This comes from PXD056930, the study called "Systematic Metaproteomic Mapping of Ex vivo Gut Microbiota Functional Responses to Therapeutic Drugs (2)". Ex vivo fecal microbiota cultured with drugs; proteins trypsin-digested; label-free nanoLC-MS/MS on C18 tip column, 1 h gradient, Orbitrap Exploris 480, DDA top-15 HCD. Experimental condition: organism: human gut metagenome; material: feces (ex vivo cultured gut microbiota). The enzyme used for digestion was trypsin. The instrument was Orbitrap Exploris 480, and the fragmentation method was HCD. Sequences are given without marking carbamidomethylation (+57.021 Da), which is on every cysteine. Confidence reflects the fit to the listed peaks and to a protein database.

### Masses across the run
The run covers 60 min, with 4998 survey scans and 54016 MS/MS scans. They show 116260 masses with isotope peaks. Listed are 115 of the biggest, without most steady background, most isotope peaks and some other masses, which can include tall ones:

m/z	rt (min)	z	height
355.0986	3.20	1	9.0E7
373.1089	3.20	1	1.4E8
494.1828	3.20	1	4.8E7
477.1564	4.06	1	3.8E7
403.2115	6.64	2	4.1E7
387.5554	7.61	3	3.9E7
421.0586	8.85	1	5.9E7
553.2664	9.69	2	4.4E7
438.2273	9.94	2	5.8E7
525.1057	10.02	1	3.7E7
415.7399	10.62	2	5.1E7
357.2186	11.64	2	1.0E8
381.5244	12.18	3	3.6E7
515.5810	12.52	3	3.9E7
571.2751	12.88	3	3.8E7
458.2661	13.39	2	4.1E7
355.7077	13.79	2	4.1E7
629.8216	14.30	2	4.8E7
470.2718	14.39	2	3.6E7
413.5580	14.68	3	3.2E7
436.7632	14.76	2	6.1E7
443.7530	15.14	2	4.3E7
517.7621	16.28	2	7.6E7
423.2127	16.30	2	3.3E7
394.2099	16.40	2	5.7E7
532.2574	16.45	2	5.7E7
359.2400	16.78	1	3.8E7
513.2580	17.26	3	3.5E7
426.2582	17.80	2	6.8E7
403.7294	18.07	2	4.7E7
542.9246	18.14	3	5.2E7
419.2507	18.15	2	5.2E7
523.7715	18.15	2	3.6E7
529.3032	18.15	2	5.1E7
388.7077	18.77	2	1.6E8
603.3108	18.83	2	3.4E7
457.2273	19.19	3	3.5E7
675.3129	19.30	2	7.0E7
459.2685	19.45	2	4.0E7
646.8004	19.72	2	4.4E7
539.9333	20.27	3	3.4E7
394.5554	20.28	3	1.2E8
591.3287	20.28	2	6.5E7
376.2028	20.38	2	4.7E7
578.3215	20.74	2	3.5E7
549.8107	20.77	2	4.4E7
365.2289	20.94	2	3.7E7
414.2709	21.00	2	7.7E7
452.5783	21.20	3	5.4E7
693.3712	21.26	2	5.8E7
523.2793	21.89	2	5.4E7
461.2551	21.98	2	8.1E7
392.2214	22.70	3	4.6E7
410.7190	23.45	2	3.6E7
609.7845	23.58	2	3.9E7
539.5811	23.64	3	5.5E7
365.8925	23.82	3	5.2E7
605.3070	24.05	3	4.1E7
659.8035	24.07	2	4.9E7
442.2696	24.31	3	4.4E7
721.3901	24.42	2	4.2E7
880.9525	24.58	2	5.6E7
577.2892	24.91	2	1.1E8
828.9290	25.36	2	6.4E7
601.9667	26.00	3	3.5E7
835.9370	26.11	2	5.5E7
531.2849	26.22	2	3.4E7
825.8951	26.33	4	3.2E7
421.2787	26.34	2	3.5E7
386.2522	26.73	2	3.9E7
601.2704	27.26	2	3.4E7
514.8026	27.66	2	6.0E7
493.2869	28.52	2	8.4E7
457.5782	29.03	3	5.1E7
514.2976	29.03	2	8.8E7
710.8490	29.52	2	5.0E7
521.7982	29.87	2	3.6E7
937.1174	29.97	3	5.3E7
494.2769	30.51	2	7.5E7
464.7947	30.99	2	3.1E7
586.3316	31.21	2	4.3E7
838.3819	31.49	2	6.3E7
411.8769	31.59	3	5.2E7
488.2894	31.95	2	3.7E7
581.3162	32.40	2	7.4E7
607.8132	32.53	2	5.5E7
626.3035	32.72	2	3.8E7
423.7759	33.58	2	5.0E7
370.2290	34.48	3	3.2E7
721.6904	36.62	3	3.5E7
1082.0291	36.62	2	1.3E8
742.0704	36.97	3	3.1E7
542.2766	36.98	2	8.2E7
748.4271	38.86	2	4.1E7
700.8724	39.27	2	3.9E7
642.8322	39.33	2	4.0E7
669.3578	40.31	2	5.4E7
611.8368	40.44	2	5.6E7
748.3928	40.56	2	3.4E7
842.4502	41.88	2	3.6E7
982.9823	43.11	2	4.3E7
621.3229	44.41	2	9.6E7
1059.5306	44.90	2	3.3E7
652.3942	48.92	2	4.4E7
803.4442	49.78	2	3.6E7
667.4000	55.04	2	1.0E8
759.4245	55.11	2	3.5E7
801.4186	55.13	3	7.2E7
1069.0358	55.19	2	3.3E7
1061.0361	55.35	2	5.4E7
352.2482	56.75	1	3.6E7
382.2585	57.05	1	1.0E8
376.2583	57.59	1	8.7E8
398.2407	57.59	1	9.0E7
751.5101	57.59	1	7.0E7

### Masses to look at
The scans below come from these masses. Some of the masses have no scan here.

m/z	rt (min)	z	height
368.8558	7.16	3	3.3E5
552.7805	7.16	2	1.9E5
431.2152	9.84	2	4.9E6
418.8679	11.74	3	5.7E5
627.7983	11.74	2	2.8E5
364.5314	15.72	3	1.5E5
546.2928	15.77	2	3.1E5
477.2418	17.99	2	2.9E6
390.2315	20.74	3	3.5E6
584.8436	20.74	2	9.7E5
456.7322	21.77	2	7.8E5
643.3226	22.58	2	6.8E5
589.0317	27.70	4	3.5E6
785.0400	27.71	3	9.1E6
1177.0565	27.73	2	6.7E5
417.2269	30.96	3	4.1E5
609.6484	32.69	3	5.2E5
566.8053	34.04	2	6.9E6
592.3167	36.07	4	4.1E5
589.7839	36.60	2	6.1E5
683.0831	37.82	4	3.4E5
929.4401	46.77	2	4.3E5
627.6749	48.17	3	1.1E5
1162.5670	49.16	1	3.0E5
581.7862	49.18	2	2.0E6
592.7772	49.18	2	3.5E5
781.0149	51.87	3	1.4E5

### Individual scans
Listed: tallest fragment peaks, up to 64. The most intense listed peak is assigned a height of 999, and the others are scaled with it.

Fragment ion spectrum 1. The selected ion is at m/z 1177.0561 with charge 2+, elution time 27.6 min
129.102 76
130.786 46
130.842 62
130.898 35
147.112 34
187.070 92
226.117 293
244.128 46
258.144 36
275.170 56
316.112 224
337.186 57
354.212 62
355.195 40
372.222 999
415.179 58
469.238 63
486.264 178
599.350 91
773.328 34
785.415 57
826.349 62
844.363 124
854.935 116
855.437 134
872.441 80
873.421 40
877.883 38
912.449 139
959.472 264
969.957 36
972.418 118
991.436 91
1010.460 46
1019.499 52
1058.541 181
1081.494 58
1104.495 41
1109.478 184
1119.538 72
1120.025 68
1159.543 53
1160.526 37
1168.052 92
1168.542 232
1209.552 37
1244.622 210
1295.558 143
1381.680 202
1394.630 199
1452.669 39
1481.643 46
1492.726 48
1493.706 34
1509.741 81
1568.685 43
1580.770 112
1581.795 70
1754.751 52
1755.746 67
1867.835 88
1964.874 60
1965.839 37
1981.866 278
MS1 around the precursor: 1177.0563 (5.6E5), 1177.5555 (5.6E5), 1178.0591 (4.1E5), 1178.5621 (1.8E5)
Identified fragments:
y1 +K: 147.11
y2 +Q: 275.17
y3 +P: 372.22
y4 +N: 486.26
y5 +L: 599.35
y7 +GE: 785.42
y8 +S: 872.44
y9 +S: 959.47
y10 +V: 1058.54
y11 +W: 1244.62
y12 +H: 1381.68
y13 +Q: 1509.74
y14 +A: 1580.77
y15++ +K: 854.94
y16++ +D: 912.45
y17++ +D: 969.96
y18++ +V: 1019.50
y20++ +AE: 1119.54
b2 +DA: 187.07
b3 +E: 316.11
b4 +V: 415.18
b7 +DDK: 773.33
b8 +A: 844.36
b9 +Q: 972.42
b10 +H: 1109.48
b11 +W: 1295.56
b12 +V: 1394.63
b13 +S: 1481.64
b14 +S: 1568.69
b16 +GE: 1754.75
b16++: 877.88
b17 +L: 1867.84
b18 +N: 1981.87
b18++: 991.44
y1-H2O: 129.10
y2-NH3: 258.14
y3-H2O: 354.21
y3-NH3: 355.20
y4-NH3: 469.24
b8-H2O: 826.35
precursor-H2O++: 1168.05
precursor-NH3++: 1168.54
PQ internal: 226.12
DK internal: 244.13
y15++ iso1: 855.44
b16 iso1: 1755.75
Hits:
  DAEVDDKAQHWVSSGELNPQK: confident, 99%

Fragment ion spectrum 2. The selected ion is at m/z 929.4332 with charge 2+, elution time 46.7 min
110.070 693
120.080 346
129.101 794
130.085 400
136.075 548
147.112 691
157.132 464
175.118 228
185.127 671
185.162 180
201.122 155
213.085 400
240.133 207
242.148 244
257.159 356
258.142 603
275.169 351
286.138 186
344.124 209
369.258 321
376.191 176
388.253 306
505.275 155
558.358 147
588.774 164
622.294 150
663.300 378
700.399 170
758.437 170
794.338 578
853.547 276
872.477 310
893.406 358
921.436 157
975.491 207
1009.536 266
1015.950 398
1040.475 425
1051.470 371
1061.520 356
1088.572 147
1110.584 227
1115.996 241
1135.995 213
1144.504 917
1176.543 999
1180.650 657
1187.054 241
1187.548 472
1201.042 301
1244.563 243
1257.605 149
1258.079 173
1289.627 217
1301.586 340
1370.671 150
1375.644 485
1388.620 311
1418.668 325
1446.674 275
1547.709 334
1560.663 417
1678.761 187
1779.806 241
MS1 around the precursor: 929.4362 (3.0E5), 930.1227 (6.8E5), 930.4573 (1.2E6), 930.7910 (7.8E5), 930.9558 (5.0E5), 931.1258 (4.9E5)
Identified fragments:
y1 +R: 175.12
y4 +GSG: 376.19
y7 +GTE: 663.30
y8 +M: 794.34
y9 +V: 893.41
y10 +F: 1040.48
y11 +F: 1187.55
y12 +G: 1244.56
y13 +G: 1301.59
y14 +S: 1388.62
y16 +GD: 1560.66
b2 +AL: 185.13
a2: 157.13
LGD internal: 286.14
imm F: 120.08
Hits:
  ALLGDSGGFFVMGTEGSGR: probable, 90%
Further peaks fit a co-eluting peptide: IVRPETSYDDLEEMTHNAEGILQK [z=3] - y1 147.11, y2 275.17, b3 369.26, y3 388.25, y5 558.36, y7 758.44, y8 872.48, y9 1009.54, b9 1061.52, y10 1110.58, b10 1176.54, b11 1289.63, y12 1370.67, b12 1418.67, b13 1547.71, b14 1678.76, b15 1779.81

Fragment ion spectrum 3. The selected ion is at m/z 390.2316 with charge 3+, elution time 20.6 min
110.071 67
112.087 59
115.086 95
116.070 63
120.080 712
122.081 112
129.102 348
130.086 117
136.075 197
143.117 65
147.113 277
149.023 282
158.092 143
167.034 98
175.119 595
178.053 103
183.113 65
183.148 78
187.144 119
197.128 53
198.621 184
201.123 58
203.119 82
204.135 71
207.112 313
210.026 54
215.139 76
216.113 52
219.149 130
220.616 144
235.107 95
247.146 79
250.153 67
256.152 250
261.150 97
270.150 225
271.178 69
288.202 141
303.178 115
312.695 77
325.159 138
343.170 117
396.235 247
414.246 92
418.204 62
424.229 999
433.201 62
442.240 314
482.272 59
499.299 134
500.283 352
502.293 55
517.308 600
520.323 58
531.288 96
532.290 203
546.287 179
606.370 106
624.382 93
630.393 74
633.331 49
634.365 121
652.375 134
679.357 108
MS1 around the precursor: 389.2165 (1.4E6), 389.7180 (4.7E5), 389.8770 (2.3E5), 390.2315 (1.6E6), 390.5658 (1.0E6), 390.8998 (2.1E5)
Identified fragments:
y1 +R: 175.12
y2 +L: 288.20
y4 +QT: 517.31
y5 +L: 630.39
y9++: 520.32
b3 +EGR: 343.17
b4 +V: 442.24
b5++ +P: 270.15
b6 +L: 652.38
y1-NH3: 158.09
y2-NH3: 271.18
y4-H2O: 499.30
y4-NH3: 500.28
y4-H2O++: 250.15
b3-H2O: 325.16
b4-H2O: 424.23
b6-H2O: 634.37
a4: 414.25
a6: 624.38
TL-CO internal: 187.14
VP internal: 197.13
TL internal: 215.14
imm R-NH3: 112.09
Hits:
  EGRVPLQTLR: confident, 99%

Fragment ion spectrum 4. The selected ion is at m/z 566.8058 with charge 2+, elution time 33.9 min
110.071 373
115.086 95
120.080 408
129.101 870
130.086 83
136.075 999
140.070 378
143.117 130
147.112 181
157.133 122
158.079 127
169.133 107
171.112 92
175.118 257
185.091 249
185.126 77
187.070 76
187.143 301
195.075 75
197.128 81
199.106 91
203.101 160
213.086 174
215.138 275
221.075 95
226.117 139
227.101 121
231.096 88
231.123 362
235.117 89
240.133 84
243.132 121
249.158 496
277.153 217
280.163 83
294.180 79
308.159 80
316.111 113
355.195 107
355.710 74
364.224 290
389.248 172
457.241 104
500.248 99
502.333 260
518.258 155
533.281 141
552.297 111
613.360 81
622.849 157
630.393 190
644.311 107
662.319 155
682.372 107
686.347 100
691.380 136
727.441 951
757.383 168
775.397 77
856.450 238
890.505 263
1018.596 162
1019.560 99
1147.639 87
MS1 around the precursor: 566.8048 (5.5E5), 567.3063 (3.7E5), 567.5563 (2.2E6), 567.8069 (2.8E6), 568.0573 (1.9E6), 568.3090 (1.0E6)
Identified fragments:
y1 +K: 147.11
y2 +F: 294.18
y3 +Y: 457.24
y5 +TQ: 686.35
y6 +A: 757.38
y7 +V: 856.45
b2 +LY: 277.15
y1-H2O: 129.10
y1-NH3: 130.09
a2: 249.16
imm F: 120.08
imm Y: 136.08
Hits:
  LYVATQYFK: confident, 99%
Further peaks fit a co-eluting peptide: ETLEDAVKHPEKYPQLTIR [z=4] - y1 175.12, b2 231.10, y3 389.25, y4 502.33, y5 630.39, y6 727.44, y7 890.51, y8 1018.60, y9 1147.64

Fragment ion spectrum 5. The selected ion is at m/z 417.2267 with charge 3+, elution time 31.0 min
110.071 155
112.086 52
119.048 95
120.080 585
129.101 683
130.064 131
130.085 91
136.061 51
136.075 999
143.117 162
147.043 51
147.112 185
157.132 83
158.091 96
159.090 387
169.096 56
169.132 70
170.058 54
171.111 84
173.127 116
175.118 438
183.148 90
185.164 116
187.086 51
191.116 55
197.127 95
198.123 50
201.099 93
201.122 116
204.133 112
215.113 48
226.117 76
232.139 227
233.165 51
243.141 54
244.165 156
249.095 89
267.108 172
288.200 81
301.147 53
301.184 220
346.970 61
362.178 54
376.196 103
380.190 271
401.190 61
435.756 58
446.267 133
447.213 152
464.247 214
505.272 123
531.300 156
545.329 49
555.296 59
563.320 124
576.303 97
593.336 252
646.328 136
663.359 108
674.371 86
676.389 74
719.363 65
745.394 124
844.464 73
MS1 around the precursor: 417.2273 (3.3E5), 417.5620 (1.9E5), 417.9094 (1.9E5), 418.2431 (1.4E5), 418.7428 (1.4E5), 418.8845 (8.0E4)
Identified fragments:
y1 +R: 175.12
y2 +G: 232.14
y4 +IW: 531.30
y5 +D: 646.33
y6 +V: 745.39
y7 +V: 844.46
b4: 505.27
b6 +VD: 719.36
y1-NH3: 158.09
y2-NH3: 215.11
y3-NH3: 401.19
y3-NH3++: 201.10
imm R-NH3: 112.09
imm Y: 136.08
imm W: 159.09
Hits:
  YNKVVDIWGR: confident, 99%

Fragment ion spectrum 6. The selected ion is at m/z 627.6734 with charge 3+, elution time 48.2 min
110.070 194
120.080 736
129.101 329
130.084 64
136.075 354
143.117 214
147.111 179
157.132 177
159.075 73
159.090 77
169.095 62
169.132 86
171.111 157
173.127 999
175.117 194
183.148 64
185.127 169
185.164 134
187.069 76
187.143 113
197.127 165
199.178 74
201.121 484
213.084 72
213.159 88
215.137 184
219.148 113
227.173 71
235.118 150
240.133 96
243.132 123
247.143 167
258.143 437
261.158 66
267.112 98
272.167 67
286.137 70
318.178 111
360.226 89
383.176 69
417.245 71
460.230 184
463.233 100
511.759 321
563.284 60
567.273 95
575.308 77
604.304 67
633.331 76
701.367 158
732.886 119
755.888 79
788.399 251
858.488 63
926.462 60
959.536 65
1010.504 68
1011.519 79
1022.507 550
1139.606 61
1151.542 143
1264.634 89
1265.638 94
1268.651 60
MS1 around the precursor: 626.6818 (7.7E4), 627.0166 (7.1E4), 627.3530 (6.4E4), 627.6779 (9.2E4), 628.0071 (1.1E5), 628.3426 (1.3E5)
Identified fragments:
y1 +R: 175.12
y4 +PGM: 460.23
y7 +GAI: 701.37
y8 +S: 788.40
y9++ +H: 463.23
y10 +P: 1022.51
y10++: 511.76
y11 +E: 1151.54
y12 +L: 1264.63
y14++ +FV: 755.89
b2 +SL: 201.12
b3 +G: 258.14
y11-H2O++: 567.27
b3-H2O: 240.13
a2: 173.13
LG-CO internal: 143.12
AI-CO internal: 157.13
LG internal: 171.11
AI internal: 185.13
VL-CO internal: 185.16
VL internal: 213.16
LE-CO internal: 215.14
FV-CO internal: 219.15
PH internal: 235.12
LE internal: 243.13
FV internal: 247.14
LF internal: 261.16
GLF internal: 318.18
LFV internal: 360.23
GLFV internal: 417.25
PHSGAI internal: 563.28
imm H: 110.07
imm F: 120.08
y12 iso1: 1265.64
Hits:
  SLGLFVLEPHSGAIPGMR: confident, 99%

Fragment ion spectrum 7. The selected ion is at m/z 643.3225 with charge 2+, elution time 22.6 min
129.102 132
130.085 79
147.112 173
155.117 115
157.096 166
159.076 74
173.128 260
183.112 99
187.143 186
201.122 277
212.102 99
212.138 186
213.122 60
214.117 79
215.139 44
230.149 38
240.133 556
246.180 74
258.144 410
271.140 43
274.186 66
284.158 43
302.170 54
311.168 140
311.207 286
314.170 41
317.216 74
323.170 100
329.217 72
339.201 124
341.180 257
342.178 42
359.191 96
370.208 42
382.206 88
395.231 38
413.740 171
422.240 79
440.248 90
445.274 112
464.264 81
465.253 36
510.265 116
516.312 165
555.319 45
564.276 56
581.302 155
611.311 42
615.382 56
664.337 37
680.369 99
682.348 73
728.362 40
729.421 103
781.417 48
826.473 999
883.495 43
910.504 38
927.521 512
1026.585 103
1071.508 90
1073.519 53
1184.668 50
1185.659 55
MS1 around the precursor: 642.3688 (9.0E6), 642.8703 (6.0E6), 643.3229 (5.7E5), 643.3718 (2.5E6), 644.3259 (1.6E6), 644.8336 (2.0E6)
Identified fragments:
y2 +VR: 274.19
y6: 728.36
y9 +DDL: 1071.51
b2 +TL: 215.14
a2: 187.14
a3: 302.17
Hits:
  TLDDLNQPDVR: probable, 90%
Further peaks fit a co-eluting peptide: VGTVTPNVAQAVK [z=2] - y1 147.11, b2 157.10, y2 246.18, b3 258.14, y3 317.22, y4 445.27, y5 516.31, y6 615.38, y7 729.42, y8 826.47, y9 927.52, y12 1184.67

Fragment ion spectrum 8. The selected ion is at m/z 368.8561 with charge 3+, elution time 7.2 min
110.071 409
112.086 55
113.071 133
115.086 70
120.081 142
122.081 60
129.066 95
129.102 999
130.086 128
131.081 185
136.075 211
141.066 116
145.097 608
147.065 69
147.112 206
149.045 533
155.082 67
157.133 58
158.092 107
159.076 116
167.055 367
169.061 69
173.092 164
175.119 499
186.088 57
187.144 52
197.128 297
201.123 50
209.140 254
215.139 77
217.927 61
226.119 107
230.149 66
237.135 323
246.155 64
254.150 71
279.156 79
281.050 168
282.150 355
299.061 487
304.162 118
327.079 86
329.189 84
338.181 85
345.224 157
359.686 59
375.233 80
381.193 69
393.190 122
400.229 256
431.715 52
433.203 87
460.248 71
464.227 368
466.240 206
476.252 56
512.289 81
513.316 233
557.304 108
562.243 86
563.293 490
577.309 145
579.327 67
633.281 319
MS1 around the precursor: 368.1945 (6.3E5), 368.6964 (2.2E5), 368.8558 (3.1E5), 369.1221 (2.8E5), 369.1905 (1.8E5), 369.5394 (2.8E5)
Identified fragments:
y1 +R: 175.12
y2 +E: 304.16
y3 +E: 433.20
y4 +E: 562.24
y5 +A: 633.28
y6++ +K: 381.19
y7++ +T: 431.72
y1-NH3: 158.09
a2: 215.14
imm R-NH3: 112.09
Hits:
  ELTKAEEER: probable, 90%

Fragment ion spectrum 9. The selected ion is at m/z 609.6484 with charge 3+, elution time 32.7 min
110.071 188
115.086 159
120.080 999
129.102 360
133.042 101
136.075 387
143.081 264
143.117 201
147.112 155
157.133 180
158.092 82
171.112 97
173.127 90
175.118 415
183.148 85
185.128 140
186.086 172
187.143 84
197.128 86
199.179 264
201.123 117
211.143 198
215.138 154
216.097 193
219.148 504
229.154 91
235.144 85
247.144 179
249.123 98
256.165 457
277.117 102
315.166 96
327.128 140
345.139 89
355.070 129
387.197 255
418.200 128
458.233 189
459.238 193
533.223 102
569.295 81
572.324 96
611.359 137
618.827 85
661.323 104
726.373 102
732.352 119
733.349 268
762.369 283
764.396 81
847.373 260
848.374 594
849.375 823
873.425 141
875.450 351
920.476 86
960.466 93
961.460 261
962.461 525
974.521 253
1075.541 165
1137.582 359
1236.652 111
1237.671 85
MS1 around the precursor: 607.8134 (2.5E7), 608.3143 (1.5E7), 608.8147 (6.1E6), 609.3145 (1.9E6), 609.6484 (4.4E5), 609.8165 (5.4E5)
Identified fragments:
y1 +R: 175.12
y4 +EGG: 418.20
y5 +D: 533.22
y6 +K: 661.32
y7 +T: 762.37
y8 +L: 875.45
y9 +V: 974.52
y10 +Y: 1137.58
y10++: 569.30
y11 +V: 1236.65
y11++: 618.83
y13++ +SQ: 726.37
b2 +VF: 247.14
y1-NH3: 158.09
a2: 219.15
SQV internal: 315.17
ESQ-H2O internal: 327.13
ESQ internal: 345.14
imm F: 120.08
imm Y: 136.08
Hits:
  VFESQVYVLTKDEGGR: confident, 99%

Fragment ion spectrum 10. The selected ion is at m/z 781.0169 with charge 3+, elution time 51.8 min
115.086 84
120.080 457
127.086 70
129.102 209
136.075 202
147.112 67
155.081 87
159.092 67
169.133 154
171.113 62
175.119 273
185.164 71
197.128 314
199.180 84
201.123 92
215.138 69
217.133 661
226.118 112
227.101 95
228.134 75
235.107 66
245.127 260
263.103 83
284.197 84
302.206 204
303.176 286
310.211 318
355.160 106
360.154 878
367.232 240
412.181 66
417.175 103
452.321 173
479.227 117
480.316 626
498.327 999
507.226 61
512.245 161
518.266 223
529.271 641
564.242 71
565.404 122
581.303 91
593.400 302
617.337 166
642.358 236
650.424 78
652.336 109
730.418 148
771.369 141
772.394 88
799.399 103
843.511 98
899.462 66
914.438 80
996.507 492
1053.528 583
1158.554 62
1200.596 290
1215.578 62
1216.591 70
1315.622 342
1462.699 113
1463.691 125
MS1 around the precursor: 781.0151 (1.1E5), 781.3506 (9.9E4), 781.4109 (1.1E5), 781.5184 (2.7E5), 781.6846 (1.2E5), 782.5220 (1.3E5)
Identified fragments:
y1 +R: 175.12
y5: 581.30
y6 +A: 652.34
y8 +DF: 914.44
y10 +PF: 1158.55
y11 +G: 1215.58
imm F: 120.08
imm Y: 136.08
imm W: 159.09
y11 iso1: 1216.59
Hits:
  EHGFWNPEEGPFDFAAAYTR: probable, 90%

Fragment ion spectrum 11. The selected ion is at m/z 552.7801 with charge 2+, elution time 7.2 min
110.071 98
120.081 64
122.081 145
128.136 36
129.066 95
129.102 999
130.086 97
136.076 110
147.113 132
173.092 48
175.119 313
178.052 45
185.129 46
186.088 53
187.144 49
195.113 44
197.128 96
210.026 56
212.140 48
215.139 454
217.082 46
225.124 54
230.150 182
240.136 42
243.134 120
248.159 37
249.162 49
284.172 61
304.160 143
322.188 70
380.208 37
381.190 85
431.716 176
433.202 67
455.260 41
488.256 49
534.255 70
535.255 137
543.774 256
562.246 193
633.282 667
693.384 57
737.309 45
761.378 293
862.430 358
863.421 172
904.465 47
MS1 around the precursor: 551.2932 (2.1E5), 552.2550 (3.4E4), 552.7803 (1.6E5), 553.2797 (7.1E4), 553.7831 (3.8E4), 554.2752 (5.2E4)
The same neutral mass as scan 8, in a different charge state and at about the same time. Recurring here: scan 8's y1, y2, y3, y4, y5, y6++ and y7++.
Identified fragments:
y1 +R: 175.12
y2 +E: 304.16
y3 +E: 433.20
y4 +E: 562.25
y5 +A: 633.28
y6 +K: 761.38
y6++: 381.19
y7 +T: 862.43
y7++: 431.72
y8++ +L: 488.26
b2 +EL: 243.13
b2-H2O: 225.12
a2: 215.14
precursor-H2O++: 543.77
TK-H2O internal: 212.14
TK internal: 230.15
Hits:
  ELTKAEEER: confident, 99%

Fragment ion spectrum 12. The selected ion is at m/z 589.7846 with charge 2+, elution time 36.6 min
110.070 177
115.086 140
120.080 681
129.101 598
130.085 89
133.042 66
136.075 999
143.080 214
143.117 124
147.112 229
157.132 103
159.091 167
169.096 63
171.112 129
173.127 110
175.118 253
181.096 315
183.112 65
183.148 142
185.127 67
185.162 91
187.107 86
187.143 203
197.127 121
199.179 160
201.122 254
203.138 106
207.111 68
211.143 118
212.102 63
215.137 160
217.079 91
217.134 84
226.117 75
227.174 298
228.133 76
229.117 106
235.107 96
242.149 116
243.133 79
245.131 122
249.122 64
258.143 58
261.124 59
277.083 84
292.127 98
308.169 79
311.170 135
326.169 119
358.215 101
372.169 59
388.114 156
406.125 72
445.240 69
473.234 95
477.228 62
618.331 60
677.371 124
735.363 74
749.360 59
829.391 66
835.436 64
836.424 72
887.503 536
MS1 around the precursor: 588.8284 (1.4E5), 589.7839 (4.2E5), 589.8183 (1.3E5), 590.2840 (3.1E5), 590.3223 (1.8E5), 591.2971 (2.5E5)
Identified fragments:
y2 +LA: 203.14
b2 +AA: 143.08
b3 +V: 242.15
b8: 829.39
y2-H2O: 185.13
b4-H2O: 311.17
a2: 115.09
Hits:
  AAVSEIEEM[+15.9949]LA: probable, 90%

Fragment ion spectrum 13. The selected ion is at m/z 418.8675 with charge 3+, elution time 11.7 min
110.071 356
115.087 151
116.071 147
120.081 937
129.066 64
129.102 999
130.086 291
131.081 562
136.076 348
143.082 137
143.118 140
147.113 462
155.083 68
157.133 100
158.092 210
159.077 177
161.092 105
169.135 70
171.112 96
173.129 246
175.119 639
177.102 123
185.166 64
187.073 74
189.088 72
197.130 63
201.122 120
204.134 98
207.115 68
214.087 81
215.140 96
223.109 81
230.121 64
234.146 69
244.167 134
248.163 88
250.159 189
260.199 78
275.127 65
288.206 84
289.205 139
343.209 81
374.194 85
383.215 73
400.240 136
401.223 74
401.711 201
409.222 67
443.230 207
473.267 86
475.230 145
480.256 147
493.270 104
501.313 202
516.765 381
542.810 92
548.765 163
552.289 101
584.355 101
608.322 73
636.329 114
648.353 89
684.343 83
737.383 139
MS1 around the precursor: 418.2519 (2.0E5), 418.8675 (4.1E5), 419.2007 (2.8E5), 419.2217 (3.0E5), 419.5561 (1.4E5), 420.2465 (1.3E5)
Identified fragments:
y1 +R: 175.12
y3 +PA: 343.21
y4++ +R: 250.16
y7++ +TSD: 401.71
y8++ +M[+15.9949]: 475.23
y9++ +F: 548.77
b2 +SA: 159.08
y1-NH3: 158.09
y6-NH3: 684.34
y8-CH4SO++: 443.23
y9-CH4SO++: 516.77
a2: 131.08
imm F: 120.08
Hits:
  SAFM[+15.9949]TSDRPAR: probable, 90%

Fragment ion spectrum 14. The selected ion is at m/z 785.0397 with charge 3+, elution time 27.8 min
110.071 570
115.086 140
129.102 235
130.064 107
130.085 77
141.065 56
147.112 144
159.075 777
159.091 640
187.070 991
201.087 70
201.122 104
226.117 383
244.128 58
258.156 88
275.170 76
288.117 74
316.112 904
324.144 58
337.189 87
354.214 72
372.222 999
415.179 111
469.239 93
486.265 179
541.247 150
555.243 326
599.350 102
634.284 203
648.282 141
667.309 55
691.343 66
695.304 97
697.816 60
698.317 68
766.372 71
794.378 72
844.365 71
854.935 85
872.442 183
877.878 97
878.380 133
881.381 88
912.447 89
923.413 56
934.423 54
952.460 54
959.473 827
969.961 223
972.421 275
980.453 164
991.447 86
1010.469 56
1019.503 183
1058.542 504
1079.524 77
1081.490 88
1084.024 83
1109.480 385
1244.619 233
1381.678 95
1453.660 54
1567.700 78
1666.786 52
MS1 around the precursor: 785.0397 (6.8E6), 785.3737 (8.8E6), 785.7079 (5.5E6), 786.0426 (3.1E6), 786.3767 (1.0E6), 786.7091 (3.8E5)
Same neutral mass as scan 1, at another charge and at about the same time. Recurring here: that scan's y9, y10, y11, y12, y15++, y16++, y17++ and y18++.
Identified fragments:
y1 +K: 147.11
y2 +Q: 275.17
y3 +P: 372.22
y4 +N: 486.27
y5 +L: 599.35
y8 +SGE: 872.44
y9 +S: 959.47
y10 +V: 1058.54
y11 +W: 1244.62
y12 +H: 1381.68
y12++: 691.34
y15++ +KAQ: 854.94
y16++ +D: 912.45
y17++ +D: 969.96
y18++ +V: 1019.50
y19++ +E: 1084.02
b2 +DA: 187.07
b3 +E: 316.11
b4 +V: 415.18
b8: 844.37
b9 +Q: 972.42
b10 +H: 1109.48
b10++: 555.24
b11++ +W: 648.28
b12++ +V: 697.82
b16++: 877.88
b17++ +L: 934.42
b18++ +N: 991.45
y1-H2O: 129.10
y1-NH3: 130.09
y3-H2O: 354.21
y4-NH3: 469.24
a2: 159.08
a3: 288.12
a10: 1081.49
AE internal: 201.09
PQ internal: 226.12
DK internal: 244.13
HW internal: 324.14
imm H: 110.07
imm W: 159.09
b12++ iso1: 698.32
b16++ iso1: 878.38
Hits:
  DAEVDDKAQHWVSSGELNPQK: confident, 99%

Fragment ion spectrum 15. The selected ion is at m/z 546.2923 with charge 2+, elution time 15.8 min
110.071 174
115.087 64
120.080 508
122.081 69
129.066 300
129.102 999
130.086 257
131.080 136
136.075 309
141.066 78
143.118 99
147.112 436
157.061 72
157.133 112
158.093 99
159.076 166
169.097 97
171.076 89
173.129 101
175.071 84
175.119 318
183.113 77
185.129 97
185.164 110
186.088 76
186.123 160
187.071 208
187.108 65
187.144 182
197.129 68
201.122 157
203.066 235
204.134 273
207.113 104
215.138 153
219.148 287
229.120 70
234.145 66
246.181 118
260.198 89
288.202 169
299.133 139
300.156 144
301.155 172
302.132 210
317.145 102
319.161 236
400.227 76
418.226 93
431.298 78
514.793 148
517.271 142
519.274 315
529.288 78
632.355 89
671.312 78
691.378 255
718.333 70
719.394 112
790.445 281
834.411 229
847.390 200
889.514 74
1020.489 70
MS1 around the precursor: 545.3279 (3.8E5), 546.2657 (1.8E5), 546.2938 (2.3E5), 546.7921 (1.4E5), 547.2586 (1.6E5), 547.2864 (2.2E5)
Identified fragments:
y1 +K: 147.11
y4 +VGK: 431.30
y6 +ME: 691.38
y7 +V: 790.45
y8 +V: 889.51
b2 +SD: 203.07
b3 +V: 302.13
y1-H2O: 129.10
y1-NH3: 130.09
a2: 175.07
Hits:
  SDVVMEVGKK: confident, 98%

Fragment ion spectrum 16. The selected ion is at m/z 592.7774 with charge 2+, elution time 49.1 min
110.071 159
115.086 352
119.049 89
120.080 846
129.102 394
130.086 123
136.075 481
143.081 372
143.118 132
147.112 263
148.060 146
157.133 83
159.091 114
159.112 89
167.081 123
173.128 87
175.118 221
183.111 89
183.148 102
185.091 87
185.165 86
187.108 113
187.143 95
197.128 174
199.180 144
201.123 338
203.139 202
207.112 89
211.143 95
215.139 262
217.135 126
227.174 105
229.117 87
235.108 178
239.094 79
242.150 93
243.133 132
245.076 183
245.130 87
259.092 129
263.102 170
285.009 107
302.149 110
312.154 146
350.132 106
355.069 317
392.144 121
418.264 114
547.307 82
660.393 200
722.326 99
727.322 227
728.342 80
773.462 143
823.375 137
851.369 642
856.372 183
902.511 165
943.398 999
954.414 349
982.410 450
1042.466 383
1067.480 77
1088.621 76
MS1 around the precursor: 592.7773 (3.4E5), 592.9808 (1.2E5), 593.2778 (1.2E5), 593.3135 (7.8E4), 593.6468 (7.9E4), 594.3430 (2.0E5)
Against scan 12, this peptide measures about 5.99 Da heavier. Recurring here: that scan's b2, b3 and y2.
Identified fragments:
y2 +LA: 203.14
y6: 727.32
y7 +E: 856.37
y8 +S: 943.40
y9 +V: 1042.47
b2 +AA: 143.08
b3 +V: 242.15
b7: 722.33
b8 +E: 851.37
b9 +M: 982.41
a2: 115.09
a8: 823.38
a9: 954.41
Hits:
  AAVSEIEEMLA with a sodium ion in place of a proton (+21.982 Da) (unlocalised): probable, 90%

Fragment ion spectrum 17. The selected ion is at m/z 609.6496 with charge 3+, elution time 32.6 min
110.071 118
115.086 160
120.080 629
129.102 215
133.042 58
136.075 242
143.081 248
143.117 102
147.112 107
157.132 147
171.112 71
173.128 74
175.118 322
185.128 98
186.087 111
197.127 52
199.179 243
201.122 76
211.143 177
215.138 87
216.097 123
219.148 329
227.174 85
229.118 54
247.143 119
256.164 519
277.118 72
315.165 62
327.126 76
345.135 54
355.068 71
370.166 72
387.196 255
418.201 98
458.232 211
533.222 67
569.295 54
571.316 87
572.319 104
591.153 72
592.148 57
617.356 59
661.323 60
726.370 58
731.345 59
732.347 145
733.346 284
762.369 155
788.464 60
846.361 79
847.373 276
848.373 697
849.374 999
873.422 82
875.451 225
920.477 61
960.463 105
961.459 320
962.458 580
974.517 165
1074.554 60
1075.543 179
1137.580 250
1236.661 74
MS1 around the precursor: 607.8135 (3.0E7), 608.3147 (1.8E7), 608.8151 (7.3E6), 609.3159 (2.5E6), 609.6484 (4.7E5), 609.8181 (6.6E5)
Same precursor as scan 9 and at about the same time. Shared peaks include that scan's y6, y7, y8, y9, y10, y10++, y11 and y13++.
Identified fragments:
y1 +R: 175.12
y4 +EGG: 418.20
y5 +D: 533.22
y6 +K: 661.32
y7 +T: 762.37
y8 +L: 875.45
y9 +V: 974.52
y10 +Y: 1137.58
y10++: 569.30
y11 +V: 1236.66
y13++ +SQ: 726.37
b2 +VF: 247.14
a2: 219.15
SQV internal: 315.17
imm F: 120.08
imm Y: 136.08
Hits:
  VFESQVYVLTKDEGGR: confident, 99%

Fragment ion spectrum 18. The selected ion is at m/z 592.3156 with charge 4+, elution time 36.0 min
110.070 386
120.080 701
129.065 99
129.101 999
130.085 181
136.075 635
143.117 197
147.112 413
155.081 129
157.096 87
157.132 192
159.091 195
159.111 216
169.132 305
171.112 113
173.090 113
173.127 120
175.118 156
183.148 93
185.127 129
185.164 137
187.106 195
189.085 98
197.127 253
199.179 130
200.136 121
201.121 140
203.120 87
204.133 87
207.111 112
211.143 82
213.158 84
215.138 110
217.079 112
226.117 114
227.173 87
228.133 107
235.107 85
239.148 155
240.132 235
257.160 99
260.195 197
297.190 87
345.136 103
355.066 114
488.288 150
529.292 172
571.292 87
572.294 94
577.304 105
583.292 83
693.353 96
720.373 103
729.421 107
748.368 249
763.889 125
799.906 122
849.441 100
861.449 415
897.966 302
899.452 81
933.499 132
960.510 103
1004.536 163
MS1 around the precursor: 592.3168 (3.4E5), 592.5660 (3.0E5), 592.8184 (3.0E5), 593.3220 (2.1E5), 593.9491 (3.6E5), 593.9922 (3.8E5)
Identified fragments:
y1 +K: 147.11
y2 +L: 260.20
y9: 933.50
y10 +A: 1004.54
y16++: 799.91
y17++ +V: 849.44
y18++ +P: 897.97
b2 +VS: 187.11
b5 +EQK: 572.29
y1-H2O: 129.10
y1-NH3: 130.09
y7-H2O: 729.42
a2: 159.11
SEQ internal: 345.14
imm H: 110.07
Hits:
  VSEQKPVTAGDLHAEGAMTALLK: probable, 90%

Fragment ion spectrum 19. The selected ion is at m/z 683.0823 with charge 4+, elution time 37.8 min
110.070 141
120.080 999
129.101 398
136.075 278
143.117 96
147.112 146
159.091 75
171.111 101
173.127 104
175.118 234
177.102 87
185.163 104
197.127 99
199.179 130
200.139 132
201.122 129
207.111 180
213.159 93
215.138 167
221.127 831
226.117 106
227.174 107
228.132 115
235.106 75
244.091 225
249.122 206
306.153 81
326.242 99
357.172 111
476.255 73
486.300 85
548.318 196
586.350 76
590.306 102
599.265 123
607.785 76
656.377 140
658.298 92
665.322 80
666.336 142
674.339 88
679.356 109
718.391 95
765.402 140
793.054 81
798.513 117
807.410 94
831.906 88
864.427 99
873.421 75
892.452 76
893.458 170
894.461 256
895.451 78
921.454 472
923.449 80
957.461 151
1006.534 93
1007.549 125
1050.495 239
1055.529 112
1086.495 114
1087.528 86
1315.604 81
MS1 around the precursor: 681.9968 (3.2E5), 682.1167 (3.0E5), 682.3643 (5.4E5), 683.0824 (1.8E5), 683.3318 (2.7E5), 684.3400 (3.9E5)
Identified fragments: none
Hits: unknown

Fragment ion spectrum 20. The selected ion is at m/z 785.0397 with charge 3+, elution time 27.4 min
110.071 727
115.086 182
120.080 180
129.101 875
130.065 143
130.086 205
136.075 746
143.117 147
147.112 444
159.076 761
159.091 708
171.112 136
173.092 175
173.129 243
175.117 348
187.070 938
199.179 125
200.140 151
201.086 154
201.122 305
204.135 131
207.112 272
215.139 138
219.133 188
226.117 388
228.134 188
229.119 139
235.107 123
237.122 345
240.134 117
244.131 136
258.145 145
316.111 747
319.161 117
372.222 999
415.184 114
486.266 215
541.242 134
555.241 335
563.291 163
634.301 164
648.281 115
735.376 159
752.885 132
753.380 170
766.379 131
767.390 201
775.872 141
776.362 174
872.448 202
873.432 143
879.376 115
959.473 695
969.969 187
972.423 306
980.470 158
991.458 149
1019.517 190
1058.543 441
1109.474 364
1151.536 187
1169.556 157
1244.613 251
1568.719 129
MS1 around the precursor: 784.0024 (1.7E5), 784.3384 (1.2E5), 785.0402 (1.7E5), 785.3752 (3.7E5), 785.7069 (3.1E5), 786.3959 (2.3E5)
The same precursor as scan 14 and at about the same time. Shared peaks include that scan's y3, y4, y8, y9, y10, y11, y17++ and y18++.
Identified fragments:
y1 +K: 147.11
y3 +PQ: 372.22
y4 +N: 486.27
y8: 872.45
y9 +S: 959.47
y10 +V: 1058.54
y11 +W: 1244.61
y17++: 969.97
y18++ +V: 1019.52
b2 +DA: 187.07
b3 +E: 316.11
b4 +V: 415.18
b9: 972.42
b10 +H: 1109.47
b10++: 555.24
b11++ +W: 648.28
b14 +VSS: 1568.72
b18++: 991.46
y1-H2O: 129.10
y1-NH3: 130.09
y2-NH3: 258.15
y7-H2O: 767.39
a2: 159.08
AE-CO internal: 173.09
KA internal: 200.14
AE internal: 201.09
EV-CO internal: 201.12
PQ internal: 226.12
LN internal: 228.13
EV internal: 229.12
imm H: 110.07
imm W: 159.09
Hits:
  DAEVDDKAQHWVSSGELNPQK: confident, 99%

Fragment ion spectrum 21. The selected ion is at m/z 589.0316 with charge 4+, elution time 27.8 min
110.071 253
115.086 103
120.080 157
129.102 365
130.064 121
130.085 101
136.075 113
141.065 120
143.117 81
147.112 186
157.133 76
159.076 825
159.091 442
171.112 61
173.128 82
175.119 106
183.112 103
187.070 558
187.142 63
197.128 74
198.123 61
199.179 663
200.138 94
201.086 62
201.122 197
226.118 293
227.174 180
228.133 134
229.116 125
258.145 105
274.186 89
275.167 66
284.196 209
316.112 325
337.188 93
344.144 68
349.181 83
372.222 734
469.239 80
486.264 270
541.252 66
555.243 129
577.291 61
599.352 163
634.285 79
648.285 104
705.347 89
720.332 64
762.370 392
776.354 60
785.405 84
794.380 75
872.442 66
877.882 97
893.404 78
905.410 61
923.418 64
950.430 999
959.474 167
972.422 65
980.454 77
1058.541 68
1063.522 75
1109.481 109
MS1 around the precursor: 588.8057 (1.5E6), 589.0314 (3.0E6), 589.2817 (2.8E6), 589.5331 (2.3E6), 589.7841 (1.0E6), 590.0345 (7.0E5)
Same neutral mass as scan 14, in a different charge state and at about the same time. Recurring here: scan 14's y1, y2, y3, y4, y5, y8, y9 and y10.
Identified fragments:
y1 +K: 147.11
y2 +Q: 275.17
y3 +P: 372.22
y4 +N: 486.26
y5 +L: 599.35
y7 +GE: 785.41
y8 +S: 872.44
y9 +S: 959.47
y10 +V: 1058.54
b2 +DA: 187.07
b3 +E: 316.11
b9: 972.42
b10 +H: 1109.48
b10++: 555.24
b11++ +W: 648.29
b16++: 877.88
y1-H2O: 129.10
y1-NH3: 130.09
y2-NH3: 258.15
y4-NH3: 469.24
a2: 159.08
PQ-CO internal: 198.12
KA internal: 200.14
AE internal: 201.09
EV-CO internal: 201.12
PQ internal: 226.12
LN internal: 228.13
EV internal: 229.12
EVD internal: 344.14
imm H: 110.07
imm W: 159.09
Hits:
  DAEVDDKAQHWVSSGELNPQK: confident, 99%

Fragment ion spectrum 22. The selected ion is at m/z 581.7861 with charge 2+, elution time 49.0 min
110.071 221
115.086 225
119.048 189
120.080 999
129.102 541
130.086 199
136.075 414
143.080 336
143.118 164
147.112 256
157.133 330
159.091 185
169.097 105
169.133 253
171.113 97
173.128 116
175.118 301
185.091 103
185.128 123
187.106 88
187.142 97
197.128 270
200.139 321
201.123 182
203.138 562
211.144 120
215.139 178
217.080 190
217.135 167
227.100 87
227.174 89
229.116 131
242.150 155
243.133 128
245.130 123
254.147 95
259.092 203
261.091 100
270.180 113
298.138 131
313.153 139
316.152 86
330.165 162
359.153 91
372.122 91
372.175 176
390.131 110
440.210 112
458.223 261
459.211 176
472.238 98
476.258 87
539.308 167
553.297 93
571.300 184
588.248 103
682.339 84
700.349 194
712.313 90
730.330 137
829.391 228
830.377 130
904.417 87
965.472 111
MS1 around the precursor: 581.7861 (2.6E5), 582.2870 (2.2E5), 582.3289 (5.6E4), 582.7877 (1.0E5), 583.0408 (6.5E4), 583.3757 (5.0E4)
Against scan 12, the neutral mass is about 16.00 Da lighter. Recurring here: scan 12's b2, b3, b8 and y2.
Identified fragments:
y2 +LA: 203.14
b2 +AA: 143.08
b3 +V: 242.15
b5 +SE: 458.22
b7 +IE: 700.35
b8 +E: 829.39
y2-H2O: 185.13
b5-H2O: 440.21
b6-H2O: 553.30
b7-H2O: 682.34
a2: 115.09
SEI internal: 330.17
EEM-H2O internal: 372.12
EIE internal: 372.18
EEM internal: 390.13
Hits:
  AAVSEIEEMLA: confident, 99%

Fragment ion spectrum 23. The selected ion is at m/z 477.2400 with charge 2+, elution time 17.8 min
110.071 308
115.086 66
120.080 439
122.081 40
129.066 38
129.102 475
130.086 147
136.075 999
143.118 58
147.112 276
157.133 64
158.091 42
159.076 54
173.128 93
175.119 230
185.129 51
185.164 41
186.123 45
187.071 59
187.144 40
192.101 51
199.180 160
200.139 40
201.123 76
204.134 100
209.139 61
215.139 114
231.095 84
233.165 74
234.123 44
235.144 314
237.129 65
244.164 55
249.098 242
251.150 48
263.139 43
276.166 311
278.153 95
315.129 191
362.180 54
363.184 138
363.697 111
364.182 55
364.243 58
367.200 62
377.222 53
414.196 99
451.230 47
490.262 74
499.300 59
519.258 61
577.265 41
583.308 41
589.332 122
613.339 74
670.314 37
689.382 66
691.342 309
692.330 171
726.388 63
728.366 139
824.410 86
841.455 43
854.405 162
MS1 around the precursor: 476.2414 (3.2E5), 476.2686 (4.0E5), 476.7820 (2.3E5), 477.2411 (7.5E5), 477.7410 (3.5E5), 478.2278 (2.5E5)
Identified fragments:
y1 +K: 147.11
y2 +M: 278.15
y3 +V: 377.22
y6 +GEQ: 691.34
y7 +Y: 854.41
b2 +VY: 263.14
b5 +GEQ: 577.27
y1-H2O: 129.10
y1-NH3: 130.09
a2: 235.14
GEQ internal: 315.13
GEQV internal: 414.20
imm Y: 136.08
Hits:
  VYGEQVMK: confident, 98%

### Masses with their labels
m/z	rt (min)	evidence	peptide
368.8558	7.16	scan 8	ELTKAEEER
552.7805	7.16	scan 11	ELTKAEEER
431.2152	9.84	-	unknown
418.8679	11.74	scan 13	SAFM[+15.9949]TSDRPAR
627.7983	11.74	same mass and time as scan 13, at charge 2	SAFM[+15.9949]TSDRPAR
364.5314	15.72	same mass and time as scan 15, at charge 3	SDVVMEVGKK
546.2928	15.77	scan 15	SDVVMEVGKK
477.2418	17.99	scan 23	VYGEQVMK
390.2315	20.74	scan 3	EGRVPLQTLR
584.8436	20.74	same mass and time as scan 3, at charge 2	EGRVPLQTLR
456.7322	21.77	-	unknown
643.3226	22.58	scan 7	TLDDLNQPDVR
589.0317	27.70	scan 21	DAEVDDKAQHWVSSGELNPQK
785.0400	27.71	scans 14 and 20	DAEVDDKAQHWVSSGELNPQK
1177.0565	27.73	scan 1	DAEVDDKAQHWVSSGELNPQK
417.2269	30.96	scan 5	YNKVVDIWGR
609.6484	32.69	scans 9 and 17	VFESQVYVLTKDEGGR
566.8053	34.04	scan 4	LYVATQYFK
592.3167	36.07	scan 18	VSEQKPVTAGDLHAEGAMTALLK
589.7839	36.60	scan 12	AAVSEIEEM[+15.9949]LA
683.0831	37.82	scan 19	unknown
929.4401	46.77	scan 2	ALLGDSGGFFVMGTEGSGR
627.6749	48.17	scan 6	SLGLFVLEPHSGAIPGMR
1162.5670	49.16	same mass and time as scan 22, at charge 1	AAVSEIEEMLA
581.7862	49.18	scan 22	AAVSEIEEMLA
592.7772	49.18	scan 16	AAVSEIEEMLA, carrying a sodium ion in place of a proton (+21.982 Da) at an undetermined site
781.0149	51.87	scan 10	EHGFWNPEEGPFDFAAAYTR